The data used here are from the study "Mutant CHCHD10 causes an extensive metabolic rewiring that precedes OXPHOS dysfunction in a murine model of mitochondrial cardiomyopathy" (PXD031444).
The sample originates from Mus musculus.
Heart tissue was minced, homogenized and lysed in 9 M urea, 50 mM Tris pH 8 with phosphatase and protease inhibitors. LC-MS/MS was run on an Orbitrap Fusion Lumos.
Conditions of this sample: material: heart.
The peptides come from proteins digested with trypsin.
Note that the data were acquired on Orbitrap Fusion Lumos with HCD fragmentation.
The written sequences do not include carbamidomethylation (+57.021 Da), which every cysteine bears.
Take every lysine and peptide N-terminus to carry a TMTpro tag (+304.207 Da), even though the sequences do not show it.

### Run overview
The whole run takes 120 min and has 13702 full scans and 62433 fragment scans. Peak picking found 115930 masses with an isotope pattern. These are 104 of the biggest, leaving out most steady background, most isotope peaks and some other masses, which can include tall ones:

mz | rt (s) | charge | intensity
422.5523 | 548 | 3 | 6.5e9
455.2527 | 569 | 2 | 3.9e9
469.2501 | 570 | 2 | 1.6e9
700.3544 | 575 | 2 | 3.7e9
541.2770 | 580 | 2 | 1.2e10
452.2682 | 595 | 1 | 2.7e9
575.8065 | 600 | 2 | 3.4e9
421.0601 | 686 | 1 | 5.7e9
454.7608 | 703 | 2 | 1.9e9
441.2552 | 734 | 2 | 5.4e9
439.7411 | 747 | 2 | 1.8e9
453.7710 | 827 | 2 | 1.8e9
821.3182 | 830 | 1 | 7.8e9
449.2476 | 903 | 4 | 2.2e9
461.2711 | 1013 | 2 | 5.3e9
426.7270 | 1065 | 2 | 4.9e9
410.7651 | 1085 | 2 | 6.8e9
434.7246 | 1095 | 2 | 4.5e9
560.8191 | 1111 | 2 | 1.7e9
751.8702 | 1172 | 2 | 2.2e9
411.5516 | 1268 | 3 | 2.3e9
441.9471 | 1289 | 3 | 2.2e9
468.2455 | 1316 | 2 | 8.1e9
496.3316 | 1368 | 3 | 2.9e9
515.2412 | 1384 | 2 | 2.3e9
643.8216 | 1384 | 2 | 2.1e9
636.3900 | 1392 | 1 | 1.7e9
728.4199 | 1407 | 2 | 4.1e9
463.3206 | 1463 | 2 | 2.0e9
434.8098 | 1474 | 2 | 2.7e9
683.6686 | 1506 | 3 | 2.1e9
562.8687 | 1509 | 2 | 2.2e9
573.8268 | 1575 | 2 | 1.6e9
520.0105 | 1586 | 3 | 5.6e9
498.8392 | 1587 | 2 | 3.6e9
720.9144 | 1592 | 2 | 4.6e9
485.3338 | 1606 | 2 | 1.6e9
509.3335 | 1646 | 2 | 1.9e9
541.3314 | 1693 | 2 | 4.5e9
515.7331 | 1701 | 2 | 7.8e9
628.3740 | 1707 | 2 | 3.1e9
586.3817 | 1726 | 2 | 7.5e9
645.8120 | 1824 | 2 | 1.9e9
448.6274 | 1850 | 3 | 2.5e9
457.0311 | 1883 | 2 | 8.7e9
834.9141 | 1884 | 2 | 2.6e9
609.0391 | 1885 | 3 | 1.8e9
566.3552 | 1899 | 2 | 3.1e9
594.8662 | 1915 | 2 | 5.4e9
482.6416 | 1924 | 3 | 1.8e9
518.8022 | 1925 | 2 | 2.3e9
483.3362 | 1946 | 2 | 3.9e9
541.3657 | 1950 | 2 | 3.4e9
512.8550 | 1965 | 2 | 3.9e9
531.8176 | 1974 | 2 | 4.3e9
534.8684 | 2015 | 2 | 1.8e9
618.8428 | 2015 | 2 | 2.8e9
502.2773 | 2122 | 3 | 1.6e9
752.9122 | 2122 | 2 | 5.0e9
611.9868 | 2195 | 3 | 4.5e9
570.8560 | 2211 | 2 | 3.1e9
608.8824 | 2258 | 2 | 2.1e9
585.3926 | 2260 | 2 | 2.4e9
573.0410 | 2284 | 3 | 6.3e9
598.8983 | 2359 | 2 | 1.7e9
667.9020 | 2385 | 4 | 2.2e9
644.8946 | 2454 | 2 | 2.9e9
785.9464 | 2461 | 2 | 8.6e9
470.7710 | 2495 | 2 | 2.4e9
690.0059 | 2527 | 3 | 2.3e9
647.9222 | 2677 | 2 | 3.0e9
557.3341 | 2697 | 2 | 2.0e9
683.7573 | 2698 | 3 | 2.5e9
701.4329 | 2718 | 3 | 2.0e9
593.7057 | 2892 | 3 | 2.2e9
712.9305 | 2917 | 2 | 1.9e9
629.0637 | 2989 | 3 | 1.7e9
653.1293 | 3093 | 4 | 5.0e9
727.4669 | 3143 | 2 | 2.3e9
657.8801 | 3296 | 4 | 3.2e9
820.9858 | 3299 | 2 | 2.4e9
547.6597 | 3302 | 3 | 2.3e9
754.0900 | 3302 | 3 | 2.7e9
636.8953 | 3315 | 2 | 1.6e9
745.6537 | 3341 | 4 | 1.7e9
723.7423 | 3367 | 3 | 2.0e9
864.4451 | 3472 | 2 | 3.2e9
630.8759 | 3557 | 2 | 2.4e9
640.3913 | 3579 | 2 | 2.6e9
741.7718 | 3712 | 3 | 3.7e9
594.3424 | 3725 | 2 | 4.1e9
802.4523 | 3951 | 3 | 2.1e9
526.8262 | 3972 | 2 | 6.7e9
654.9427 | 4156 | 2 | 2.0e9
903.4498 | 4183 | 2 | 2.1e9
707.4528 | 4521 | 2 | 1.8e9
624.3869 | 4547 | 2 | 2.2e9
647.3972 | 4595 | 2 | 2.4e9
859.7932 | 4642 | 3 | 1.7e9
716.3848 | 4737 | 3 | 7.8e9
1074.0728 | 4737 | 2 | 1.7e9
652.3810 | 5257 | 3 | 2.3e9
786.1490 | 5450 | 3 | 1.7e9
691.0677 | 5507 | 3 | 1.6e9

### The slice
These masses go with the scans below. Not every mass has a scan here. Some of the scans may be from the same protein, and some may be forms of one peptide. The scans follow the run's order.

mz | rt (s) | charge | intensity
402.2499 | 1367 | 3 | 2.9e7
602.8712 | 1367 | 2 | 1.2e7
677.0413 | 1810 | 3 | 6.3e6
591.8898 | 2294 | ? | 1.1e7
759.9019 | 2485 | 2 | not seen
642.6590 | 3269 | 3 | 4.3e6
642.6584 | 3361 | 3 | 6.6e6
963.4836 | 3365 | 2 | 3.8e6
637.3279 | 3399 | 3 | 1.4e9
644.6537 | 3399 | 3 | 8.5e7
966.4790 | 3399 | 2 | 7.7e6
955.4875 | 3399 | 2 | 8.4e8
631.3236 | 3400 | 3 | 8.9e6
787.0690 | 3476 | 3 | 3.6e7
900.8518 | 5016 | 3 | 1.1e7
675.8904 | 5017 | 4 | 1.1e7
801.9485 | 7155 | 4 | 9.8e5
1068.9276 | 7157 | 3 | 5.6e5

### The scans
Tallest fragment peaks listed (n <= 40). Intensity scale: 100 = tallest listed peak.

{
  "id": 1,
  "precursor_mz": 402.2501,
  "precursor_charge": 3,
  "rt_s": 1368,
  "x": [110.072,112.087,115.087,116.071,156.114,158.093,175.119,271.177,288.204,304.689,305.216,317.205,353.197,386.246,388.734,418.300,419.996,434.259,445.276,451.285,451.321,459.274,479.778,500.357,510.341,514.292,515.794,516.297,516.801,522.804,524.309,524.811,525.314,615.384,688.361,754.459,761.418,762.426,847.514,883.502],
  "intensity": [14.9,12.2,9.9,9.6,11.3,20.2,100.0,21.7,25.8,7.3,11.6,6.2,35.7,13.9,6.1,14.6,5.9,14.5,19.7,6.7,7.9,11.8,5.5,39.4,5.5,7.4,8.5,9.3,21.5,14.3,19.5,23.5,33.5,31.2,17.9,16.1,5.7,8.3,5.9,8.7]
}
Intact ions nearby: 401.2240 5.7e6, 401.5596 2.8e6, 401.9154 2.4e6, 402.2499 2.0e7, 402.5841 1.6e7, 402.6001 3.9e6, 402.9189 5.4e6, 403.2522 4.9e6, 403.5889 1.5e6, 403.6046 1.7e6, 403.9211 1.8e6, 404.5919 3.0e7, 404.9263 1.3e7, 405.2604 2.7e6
Peptide: ERDVILR
Estimated probability: 0.98
Protein: Cytochrome b-c1 complex subunit 1, mitochondrial (Uqcrc1, Q9CZ13)
Annotation: 175.119 -> y1 +R; 288.204 -> y2 +L; 500.357 -> y4 +VI; 615.384 -> y5 +D; 386.246 -> y6++ +R; 434.259 -> b1 +E; 353.197 -> b3++ +RD; 459.274 -> b5++ +VI; 158.093 -> y1-NH3; 271.177 -> y2-NH3; 754.459 -> y6-NH3; 688.361 -> b3-NH3; 112.087 -> R-NH3 immonium; 305.216 -> cleaved tag

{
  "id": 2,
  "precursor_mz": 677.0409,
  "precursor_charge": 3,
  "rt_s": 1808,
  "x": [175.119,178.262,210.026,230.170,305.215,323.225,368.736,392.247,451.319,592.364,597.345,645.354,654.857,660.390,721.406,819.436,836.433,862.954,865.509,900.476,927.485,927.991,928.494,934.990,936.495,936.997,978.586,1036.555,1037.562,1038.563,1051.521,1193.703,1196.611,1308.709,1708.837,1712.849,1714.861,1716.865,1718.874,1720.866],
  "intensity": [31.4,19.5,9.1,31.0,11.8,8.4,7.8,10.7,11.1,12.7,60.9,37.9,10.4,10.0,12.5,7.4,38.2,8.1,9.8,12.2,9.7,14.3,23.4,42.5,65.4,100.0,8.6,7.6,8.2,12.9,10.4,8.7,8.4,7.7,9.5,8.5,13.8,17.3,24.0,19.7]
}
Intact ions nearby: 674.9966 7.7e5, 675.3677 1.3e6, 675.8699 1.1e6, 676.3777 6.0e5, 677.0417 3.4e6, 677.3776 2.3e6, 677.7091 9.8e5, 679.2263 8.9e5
Peptide: SSLEDSQIEKER
Estimated probability: 0.99
Protein: Cytochrome b-c1 complex subunit 1, mitochondrial (Uqcrc1, Q9CZ13)
Annotation: 175.119 -> y1 +R; 368.736 -> y3++ +KE; 865.509 -> y4 +E; 978.586 -> y5 +I; 597.345 -> y7++ +SQ; 1308.709 -> y8 +D; 654.857 -> y8++; 819.436 -> y11++ +SLE; 392.247 -> b1 +S; 592.364 -> b3 +SL; 721.406 -> b4 +E; 836.433 -> b5 +D; 1051.521 -> b7 +SQ; 305.215 -> cleaved tag

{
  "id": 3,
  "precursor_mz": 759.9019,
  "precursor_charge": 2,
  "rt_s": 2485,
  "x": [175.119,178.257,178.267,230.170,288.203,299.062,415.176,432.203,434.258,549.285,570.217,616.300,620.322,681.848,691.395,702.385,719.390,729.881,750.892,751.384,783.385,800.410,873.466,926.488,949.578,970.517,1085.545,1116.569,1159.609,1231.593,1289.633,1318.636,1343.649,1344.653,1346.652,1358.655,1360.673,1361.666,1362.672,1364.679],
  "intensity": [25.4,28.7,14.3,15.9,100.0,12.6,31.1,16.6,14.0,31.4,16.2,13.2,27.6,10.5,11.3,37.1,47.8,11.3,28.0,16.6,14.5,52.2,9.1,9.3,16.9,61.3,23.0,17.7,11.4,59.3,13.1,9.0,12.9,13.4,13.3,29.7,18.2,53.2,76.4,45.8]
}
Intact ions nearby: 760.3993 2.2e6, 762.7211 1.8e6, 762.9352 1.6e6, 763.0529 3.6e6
Peptide: EDAVPGLTPCR
Estimated probability: 0.99
Protein: Cytochrome b-c1 complex subunit 1, mitochondrial (Uqcrc1, Q9CZ13)
Annotation: 175.119 -> y1 +R; 432.203 -> y3 +PC; 800.410 -> y7; 970.517 -> y9 +AV; 1085.545 -> y10 +D; 434.258 -> b1 +E; 549.285 -> b2 +D; 620.322 -> b3 +A; 719.390 -> b4 +V; 873.466 -> b6 +PG; 415.176 -> y3-NH3; 783.385 -> y7-NH3; 691.395 -> a4; 750.892 -> p-H2O++; 751.384 -> p-NH3++

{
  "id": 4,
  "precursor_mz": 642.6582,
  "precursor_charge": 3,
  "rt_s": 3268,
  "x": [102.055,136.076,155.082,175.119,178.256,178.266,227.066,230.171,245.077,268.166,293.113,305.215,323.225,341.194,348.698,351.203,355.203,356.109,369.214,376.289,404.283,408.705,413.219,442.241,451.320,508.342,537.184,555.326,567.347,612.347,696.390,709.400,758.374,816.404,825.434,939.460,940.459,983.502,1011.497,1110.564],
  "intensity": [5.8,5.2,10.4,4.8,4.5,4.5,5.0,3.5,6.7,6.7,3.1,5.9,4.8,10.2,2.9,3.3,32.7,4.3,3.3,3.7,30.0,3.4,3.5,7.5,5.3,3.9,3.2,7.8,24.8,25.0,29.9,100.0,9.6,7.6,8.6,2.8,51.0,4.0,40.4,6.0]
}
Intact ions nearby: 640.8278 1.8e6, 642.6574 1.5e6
Peptide: VYEEDAVP[Oxidation]GLTPCR
Estimated probability: 0.70
Protein: Cytochrome b-c1 complex subunit 1, mitochondrial (Uqcrc1, Q9CZ13), if the peptide is right
Annotation: 175.119 -> y1 +R; 816.404 -> y7; 408.705 -> y7++; 404.283 -> b1 +V; 567.347 -> b2 +Y; 696.390 -> b3 +E; 825.434 -> b4 +E; 940.459 -> b5 +D; 1011.497 -> b6 +A; 1110.564 -> b7 +V; 376.289 -> a1; 983.502 -> a6; 227.066 -> int ED-H2O; 245.077 -> int ED; 293.113 -> int YE; 369.214 -> int GLTP; 537.184 -> int YEED; 102.055 -> E immonium; 136.076 -> Y immonium; 305.215 -> cleaved tag

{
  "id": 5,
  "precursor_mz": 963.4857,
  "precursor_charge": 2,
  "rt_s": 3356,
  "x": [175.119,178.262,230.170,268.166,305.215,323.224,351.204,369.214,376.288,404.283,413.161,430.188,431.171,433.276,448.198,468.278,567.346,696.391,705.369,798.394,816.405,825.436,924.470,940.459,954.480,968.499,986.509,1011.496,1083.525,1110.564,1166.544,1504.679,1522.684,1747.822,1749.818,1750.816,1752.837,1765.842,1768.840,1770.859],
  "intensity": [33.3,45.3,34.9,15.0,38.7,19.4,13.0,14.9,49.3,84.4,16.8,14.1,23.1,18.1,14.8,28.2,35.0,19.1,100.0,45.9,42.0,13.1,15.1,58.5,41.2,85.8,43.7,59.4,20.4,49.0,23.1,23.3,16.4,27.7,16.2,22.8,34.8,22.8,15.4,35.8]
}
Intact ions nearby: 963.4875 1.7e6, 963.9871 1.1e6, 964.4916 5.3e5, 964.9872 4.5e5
Peptide: VYEEDAVPGLTP[Oxidation]CR
Estimated probability: 0.90
Protein: Cytochrome b-c1 complex subunit 1, mitochondrial (Uqcrc1, Q9CZ13)
Annotation: 175.119 -> y1 +R; 448.198 -> y3 +P[Oxidation]C; 816.405 -> y7; 986.509 -> y9 +AV; 1522.684 -> y13; 404.283 -> b1 +V; 567.346 -> b2 +Y; 696.391 -> b3 +E; 825.436 -> b4 +E; 940.459 -> b5 +D; 1011.496 -> b6 +A; 1110.564 -> b7 +V; 430.188 -> y3-H2O; 431.171 -> y3-NH3; 798.394 -> y7-H2O; 968.499 -> y9-H2O; 1083.525 -> y10-H2O; 1504.679 -> y13-H2O; 376.288 -> a1; 954.480 -> p-H2O++; 268.166 -> int AVP; 369.214 -> int PGLT; 305.215 -> cleaved tag

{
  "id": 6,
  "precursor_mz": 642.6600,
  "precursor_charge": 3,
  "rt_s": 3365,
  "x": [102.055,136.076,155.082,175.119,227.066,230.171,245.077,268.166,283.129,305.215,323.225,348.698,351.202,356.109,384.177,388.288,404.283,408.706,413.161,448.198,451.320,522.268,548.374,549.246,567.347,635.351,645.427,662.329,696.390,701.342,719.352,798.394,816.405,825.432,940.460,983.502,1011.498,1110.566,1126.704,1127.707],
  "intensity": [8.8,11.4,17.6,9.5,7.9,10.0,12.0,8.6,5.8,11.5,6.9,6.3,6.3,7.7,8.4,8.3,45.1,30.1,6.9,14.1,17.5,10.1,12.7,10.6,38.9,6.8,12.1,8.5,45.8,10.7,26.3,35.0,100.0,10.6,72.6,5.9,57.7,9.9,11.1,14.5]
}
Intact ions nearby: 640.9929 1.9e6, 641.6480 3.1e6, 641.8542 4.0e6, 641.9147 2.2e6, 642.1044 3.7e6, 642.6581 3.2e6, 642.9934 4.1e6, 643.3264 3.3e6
Same neutral mass as scan 5, in a different charge state and at about the same time. Shared peaks include that scan's b3, b4, b5, b6, b7, y1, y3 and y7.
Peptide: VYEEDAVPGLTP[Oxidation]CR
Estimated probability: 0.90
Protein: Cytochrome b-c1 complex subunit 1, mitochondrial (Uqcrc1, Q9CZ13)
Annotation: 175.119 -> y1 +R; 448.198 -> y3 +P[Oxidation]C; 549.246 -> y4 +T; 662.329 -> y5 +L; 719.352 -> y6 +G; 816.405 -> y7 +P; 408.706 -> y7++; 404.283 -> b1 +V; 567.347 -> b2 +Y; 696.390 -> b3 +E; 825.432 -> b4 +E; 940.460 -> b5 +D; 1011.498 -> b6 +A; 1110.566 -> b7 +V; 701.342 -> y6-H2O; 798.394 -> y7-H2O; 983.502 -> a6; 155.082 -> int PG; 227.066 -> int ED-H2O; 245.077 -> int ED; 268.166 -> int AVP; 102.055 -> E immonium; 136.076 -> Y immonium; 305.215 -> cleaved tag

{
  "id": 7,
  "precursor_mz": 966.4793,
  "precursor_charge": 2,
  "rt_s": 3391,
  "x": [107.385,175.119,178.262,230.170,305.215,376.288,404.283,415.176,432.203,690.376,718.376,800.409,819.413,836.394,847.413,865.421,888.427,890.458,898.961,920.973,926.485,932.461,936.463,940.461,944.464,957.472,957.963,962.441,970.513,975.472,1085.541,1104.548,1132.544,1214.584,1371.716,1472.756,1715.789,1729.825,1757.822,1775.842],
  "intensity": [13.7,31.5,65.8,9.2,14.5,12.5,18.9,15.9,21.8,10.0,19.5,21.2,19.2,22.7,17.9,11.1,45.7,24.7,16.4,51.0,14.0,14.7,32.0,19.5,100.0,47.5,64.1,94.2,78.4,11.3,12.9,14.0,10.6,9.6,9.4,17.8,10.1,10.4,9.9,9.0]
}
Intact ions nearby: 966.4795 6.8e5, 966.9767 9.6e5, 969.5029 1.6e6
Against scan 3, the neutral mass is about 413.15 Da heavier. Shared peaks include scan 3's y1, y3, y7, y9 and y10. Moved by the same mass: that scan's b1 to 847.413 (b4 here), b2 to 962.441 (b5 here), b4 to 1132.544 (b7 here).
Peptide: VYEEDAVPGLTPCR and a sodium ion in place of a proton (+21.982 Da), position not fixed by the fragments
Estimated probability: 0.90
Protein: Cytochrome b-c1 complex subunit 1, mitochondrial (Uqcrc1, Q9CZ13)
Annotation: 175.119 -> y1 +R; 432.203 -> y3 +PC; 800.409 -> y7; 970.513 -> y9 +AV; 1085.541 -> y10 +D; 1214.584 -> y11 +E; 404.283 -> b1 +V; 718.376 -> b3 +YE[Cation:Na]; 847.413 -> b4 +E; 962.441 -> b5 +D; 1132.544 -> b7 +AV; 1757.822 -> b13; 415.176 -> y3-NH3; 376.288 -> a1; 690.376 -> a3; 819.413 -> a4; 1104.548 -> a7; 957.472 -> p-H2O++; 957.963 -> p-NH3++; 305.215 -> cleaved tag

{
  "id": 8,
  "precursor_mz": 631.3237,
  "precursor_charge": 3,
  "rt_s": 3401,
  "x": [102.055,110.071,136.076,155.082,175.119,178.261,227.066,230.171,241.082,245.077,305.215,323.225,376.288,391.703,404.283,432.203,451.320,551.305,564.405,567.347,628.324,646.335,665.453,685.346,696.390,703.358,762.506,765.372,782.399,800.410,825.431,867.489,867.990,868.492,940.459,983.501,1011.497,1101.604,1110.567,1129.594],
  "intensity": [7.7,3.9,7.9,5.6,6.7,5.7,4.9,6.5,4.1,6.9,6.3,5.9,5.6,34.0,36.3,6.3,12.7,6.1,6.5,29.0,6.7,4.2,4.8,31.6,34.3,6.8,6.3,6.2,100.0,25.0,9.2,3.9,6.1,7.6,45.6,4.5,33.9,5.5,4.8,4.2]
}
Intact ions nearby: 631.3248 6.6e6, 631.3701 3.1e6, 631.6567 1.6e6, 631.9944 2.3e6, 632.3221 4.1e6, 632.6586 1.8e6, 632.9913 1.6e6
Peptide: unidentified

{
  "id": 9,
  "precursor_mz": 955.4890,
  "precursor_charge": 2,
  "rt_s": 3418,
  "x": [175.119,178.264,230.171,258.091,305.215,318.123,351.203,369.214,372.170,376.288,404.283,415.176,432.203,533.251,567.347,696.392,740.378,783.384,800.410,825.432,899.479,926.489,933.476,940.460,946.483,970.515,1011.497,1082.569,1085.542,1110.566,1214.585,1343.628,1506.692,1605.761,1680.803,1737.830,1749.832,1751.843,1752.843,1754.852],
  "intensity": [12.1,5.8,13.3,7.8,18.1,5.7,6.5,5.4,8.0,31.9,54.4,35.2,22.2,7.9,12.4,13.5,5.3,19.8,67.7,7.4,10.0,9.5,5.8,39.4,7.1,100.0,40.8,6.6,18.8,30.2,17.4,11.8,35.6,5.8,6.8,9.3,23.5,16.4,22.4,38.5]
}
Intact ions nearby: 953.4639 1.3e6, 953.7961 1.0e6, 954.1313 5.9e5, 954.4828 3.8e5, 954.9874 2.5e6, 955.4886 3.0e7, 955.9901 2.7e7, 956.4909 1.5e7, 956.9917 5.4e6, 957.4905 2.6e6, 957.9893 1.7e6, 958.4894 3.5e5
Against scan 5, this peptide measures about 15.99 Da lighter. Recurring here: that scan's b1, b2, b3, b4, b5, b6, b7 and y1. Moved by the same mass: scan 5's y3 to 432.203, y7 to 800.410, y9 to 970.515, y13 to 1506.692.
Peptide: VYEEDAVPGLTPCR
Estimated probability: 0.99
Protein: Cytochrome b-c1 complex subunit 1, mitochondrial (Uqcrc1, Q9CZ13)
Annotation: 175.119 -> y1 +R; 432.203 -> y3 +PC; 533.251 -> y4 +T; 800.410 -> y7 +PGL; 899.479 -> y8 +V; 970.515 -> y9 +A; 1085.542 -> y10 +D; 1214.585 -> y11 +E; 1343.628 -> y12 +E; 1506.692 -> y13 +Y; 404.283 -> b1 +V; 567.347 -> b2 +Y; 696.392 -> b3 +E; 825.432 -> b4 +E; 940.460 -> b5 +D; 1011.497 -> b6 +A; 1110.566 -> b7 +V; 318.123 -> y2-NH3; 415.176 -> y3-NH3; 783.384 -> y7-NH3; 376.288 -> a1; 1082.569 -> a7; 946.483 -> p-H2O++; 258.091 -> int PC; 369.214 -> int PGLT; 305.215 -> cleaved tag

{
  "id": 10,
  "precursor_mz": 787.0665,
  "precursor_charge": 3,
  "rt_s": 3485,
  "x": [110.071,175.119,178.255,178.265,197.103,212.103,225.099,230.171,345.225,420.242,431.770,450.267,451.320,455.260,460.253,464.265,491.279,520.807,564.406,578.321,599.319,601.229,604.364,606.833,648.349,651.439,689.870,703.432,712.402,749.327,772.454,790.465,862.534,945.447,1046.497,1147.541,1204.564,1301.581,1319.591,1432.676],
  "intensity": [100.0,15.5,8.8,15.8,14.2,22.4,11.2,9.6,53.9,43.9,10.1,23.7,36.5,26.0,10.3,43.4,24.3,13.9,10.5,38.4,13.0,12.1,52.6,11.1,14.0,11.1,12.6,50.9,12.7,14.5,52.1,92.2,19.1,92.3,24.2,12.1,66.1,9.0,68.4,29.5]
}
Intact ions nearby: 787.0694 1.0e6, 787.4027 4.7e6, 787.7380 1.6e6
Peptide: N[Deamidated]ALVSHLDGTTPVCEDIGR
Estimated probability: 0.99
Protein: Cytochrome b-c1 complex subunit 1, mitochondrial (Uqcrc1, Q9CZ13)
Annotation: 175.119 -> y1 +R; 345.225 -> y3 +IG; 460.253 -> y4 +D; 749.327 -> y6 +CE; 945.447 -> y8 +PV; 1046.497 -> y9 +T; 1147.541 -> y10 +T; 1204.564 -> y11 +G; 1319.591 -> y12 +D; 1432.676 -> y13 +L; 420.242 -> b1 +N[Deamidated]; 491.279 -> b2 +A; 604.364 -> b3 +L; 703.432 -> b4 +V; 790.465 -> b5 +S; 464.265 -> b6++ +H; 520.807 -> b7++ +L; 578.321 -> b8++ +D; 606.833 -> b9++ +G; 1301.581 -> y12-H2O; 772.454 -> b5-H2O; 455.260 -> b6-H2O++; 648.349 -> b10-H2O++; 197.103 -> int SH-CO; 225.099 -> int SH; 601.229 -> int PVCED; 110.071 -> H immonium

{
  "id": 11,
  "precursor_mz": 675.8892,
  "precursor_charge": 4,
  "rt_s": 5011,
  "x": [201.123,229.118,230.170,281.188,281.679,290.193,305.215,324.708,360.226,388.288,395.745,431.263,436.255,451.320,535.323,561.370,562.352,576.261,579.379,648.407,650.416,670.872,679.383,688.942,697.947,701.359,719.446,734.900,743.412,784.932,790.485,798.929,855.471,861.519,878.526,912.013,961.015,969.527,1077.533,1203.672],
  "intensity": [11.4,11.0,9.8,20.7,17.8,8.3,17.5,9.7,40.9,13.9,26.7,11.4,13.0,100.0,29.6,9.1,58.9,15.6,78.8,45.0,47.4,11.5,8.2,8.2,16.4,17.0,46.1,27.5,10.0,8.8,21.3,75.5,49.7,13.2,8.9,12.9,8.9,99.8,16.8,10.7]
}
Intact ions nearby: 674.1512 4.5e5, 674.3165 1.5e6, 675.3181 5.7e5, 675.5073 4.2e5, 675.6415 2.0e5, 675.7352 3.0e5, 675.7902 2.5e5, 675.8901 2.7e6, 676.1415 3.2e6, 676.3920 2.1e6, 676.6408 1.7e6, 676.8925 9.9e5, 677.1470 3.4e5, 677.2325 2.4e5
Peptide: MVLAAAGGVEHQQLLDLAQK
Estimated probability: 0.99
Protein: Cytochrome b-c1 complex subunit 1, mitochondrial (Uqcrc1, Q9CZ13)
Annotation: 451.320 -> y1 +K; 579.379 -> y2 +Q; 290.193 -> y2++; 650.416 -> y3 +A; 878.526 -> y5 +DL; 436.255 -> b1 +M; 535.323 -> b2 +V; 648.407 -> b3 +L; 719.446 -> b4 +A; 790.485 -> b5 +A; 861.519 -> b6 +A; 1203.672 -> b10; 670.872 -> b11++ +H; 734.900 -> b12++ +Q; 798.929 -> b13++ +Q; 855.471 -> b14++ +L; 912.013 -> b15++ +L; 969.527 -> b16++ +D; 561.370 -> y2-H2O; 562.352 -> y2-NH3; 281.679 -> y2-NH3++; 961.015 -> b16-NH3++; 201.123 -> int VE-CO; 229.118 -> int VE; 305.215 -> cleaved tag

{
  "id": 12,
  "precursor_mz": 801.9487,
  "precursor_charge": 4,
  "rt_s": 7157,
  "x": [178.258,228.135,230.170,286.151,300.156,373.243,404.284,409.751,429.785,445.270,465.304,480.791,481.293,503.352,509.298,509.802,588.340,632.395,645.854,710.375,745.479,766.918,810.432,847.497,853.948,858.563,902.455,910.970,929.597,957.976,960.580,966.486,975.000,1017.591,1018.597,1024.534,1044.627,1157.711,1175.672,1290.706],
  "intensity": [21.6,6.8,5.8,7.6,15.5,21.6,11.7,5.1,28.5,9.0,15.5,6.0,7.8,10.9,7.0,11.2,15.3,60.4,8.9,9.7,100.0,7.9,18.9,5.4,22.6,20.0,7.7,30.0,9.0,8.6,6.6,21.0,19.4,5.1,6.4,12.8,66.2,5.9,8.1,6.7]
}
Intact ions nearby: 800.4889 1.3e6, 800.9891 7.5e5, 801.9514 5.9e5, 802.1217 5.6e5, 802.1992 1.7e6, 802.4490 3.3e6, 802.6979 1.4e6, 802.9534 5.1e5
Peptide: VVELLADIVQNSSLEDSQIEKE[Dehydrated]R
Estimated probability: 0.65
Could also be: VVELLADIVQNSSLEDSQIE[Dehydrated]KER (confidence 0.25)
Same sequence; the site is what is uncertain.
Protein: Cytochrome b-c1 complex subunit 1, mitochondrial (Uqcrc1, Q9CZ13)
Annotation (best match): 286.151 -> y2 +E[Dehydrated]R; 847.497 -> y4 +EK; 960.580 -> y5 +I; 480.791 -> y5++; 1175.672 -> y7 +SQ; 588.340 -> y7++; 1290.706 -> y8 +D; 645.854 -> y8++; 710.375 -> y9++ +E; 766.918 -> y10++ +L; 810.432 -> y11++ +S; 853.948 -> y12++ +S; 910.970 -> y13++ +N; 975.000 -> y14++ +Q; 1024.534 -> y15++ +V; 404.284 -> b1 +V; 503.352 -> b2 +V; 632.395 -> b3 +E; 745.479 -> b4 +L; 858.563 -> b5 +L; 929.597 -> b6 +A; 1044.627 -> b7 +D; 1157.711 -> b8 +I; 902.455 -> y13-NH3++; 966.486 -> y14-NH3++; 228.135 -> int VQ; 300.156 -> int LAD

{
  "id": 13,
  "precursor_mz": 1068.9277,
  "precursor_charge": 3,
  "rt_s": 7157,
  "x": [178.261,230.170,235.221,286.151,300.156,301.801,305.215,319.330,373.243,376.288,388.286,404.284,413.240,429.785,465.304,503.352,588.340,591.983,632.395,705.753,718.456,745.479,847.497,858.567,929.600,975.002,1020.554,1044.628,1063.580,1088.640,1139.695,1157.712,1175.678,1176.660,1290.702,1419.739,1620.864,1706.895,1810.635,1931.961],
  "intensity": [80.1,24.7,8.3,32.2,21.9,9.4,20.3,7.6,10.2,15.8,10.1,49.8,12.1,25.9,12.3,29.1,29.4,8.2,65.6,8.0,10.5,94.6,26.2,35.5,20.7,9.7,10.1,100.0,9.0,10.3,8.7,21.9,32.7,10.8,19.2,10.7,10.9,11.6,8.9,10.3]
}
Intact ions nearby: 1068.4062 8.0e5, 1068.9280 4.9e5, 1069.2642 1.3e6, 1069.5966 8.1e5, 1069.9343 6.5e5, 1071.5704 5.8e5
Peptide: VVELLADIVQNSSLEDSQIEKE[Dehydrated]R
Estimated probability: 0.85
Protein: Cytochrome b-c1 complex subunit 1, mitochondrial (Uqcrc1, Q9CZ13)
Annotation: 286.151 -> y2 +E[Dehydrated]R; 718.456 -> y3 +K; 847.497 -> y4 +E; 1088.640 -> y6 +QI; 1175.678 -> y7 +S; 588.340 -> y7++; 1290.702 -> y8 +D; 1419.739 -> y9 +E; 1706.895 -> y12 +SSL; 975.002 -> y14++ +QN; 404.284 -> b1 +V; 503.352 -> b2 +V; 632.395 -> b3 +E; 745.479 -> b4 +L; 858.567 -> b5 +L; 929.600 -> b6 +A; 1044.628 -> b7 +D; 1157.712 -> b8 +I; 1931.961 -> y14-NH3; 1139.695 -> b8-H2O; 376.288 -> a1; 300.156 -> int LAD; 413.240 -> int LLAD; 305.215 -> cleaved tag

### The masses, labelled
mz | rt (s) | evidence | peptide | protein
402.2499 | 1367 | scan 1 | ERDVILR | Uqcrc1
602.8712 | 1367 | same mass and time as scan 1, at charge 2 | ERDVILR | Uqcrc1
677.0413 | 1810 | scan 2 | SSLEDSQIEKER | Uqcrc1
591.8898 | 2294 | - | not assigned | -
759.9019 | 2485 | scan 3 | EDAVPGLTPCR | Uqcrc1
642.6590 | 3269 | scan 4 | VYEEDAVP[Oxidation]GLTPCR (uncertain) | Uqcrc1, if the peptide is right
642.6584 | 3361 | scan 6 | VYEEDAVPGLTP[Oxidation]CR | Uqcrc1
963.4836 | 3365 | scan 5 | VYEEDAVPGLTP[Oxidation]CR | Uqcrc1
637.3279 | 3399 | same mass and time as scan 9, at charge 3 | VYEEDAVPGLTPCR | Uqcrc1
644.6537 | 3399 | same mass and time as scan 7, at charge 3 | VYEEDAVPGLTPCR + a sodium ion in place of a proton (+21.982 Da) (site open) | Uqcrc1
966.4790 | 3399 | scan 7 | VYEEDAVPGLTPCR with a sodium ion in place of a proton (+21.982 Da) (unlocalised) | Uqcrc1
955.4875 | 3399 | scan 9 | VYEEDAVPGLTPCR | Uqcrc1
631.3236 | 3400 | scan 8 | not assigned | -
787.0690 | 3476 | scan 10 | N[Deamidated]ALVSHLDGTTPVCEDIGR | Uqcrc1
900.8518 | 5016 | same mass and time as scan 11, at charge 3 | MVLAAAGGVEHQQLLDLAQK | Uqcrc1
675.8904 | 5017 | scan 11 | MVLAAAGGVEHQQLLDLAQK | Uqcrc1
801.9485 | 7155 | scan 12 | VVELLADIVQNSSLEDSQIEKE[Dehydrated]R (site uncertain) | Uqcrc1
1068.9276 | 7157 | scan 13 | VVELLADIVQNSSLEDSQIEKE[Dehydrated]R | Uqcrc1

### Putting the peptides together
- Scans 1, 2, 3, 5, 6, 7, 9, 10, 11, 12 and 13: 7 peptides of Cytochrome b-c1 complex subunit 1, mitochondrial (Uqcrc1, Q9CZ13). These scans cover residues 143-170, 229-248, 256-269 and 397-415 of its 480 residues. Scan 4 may belong here too.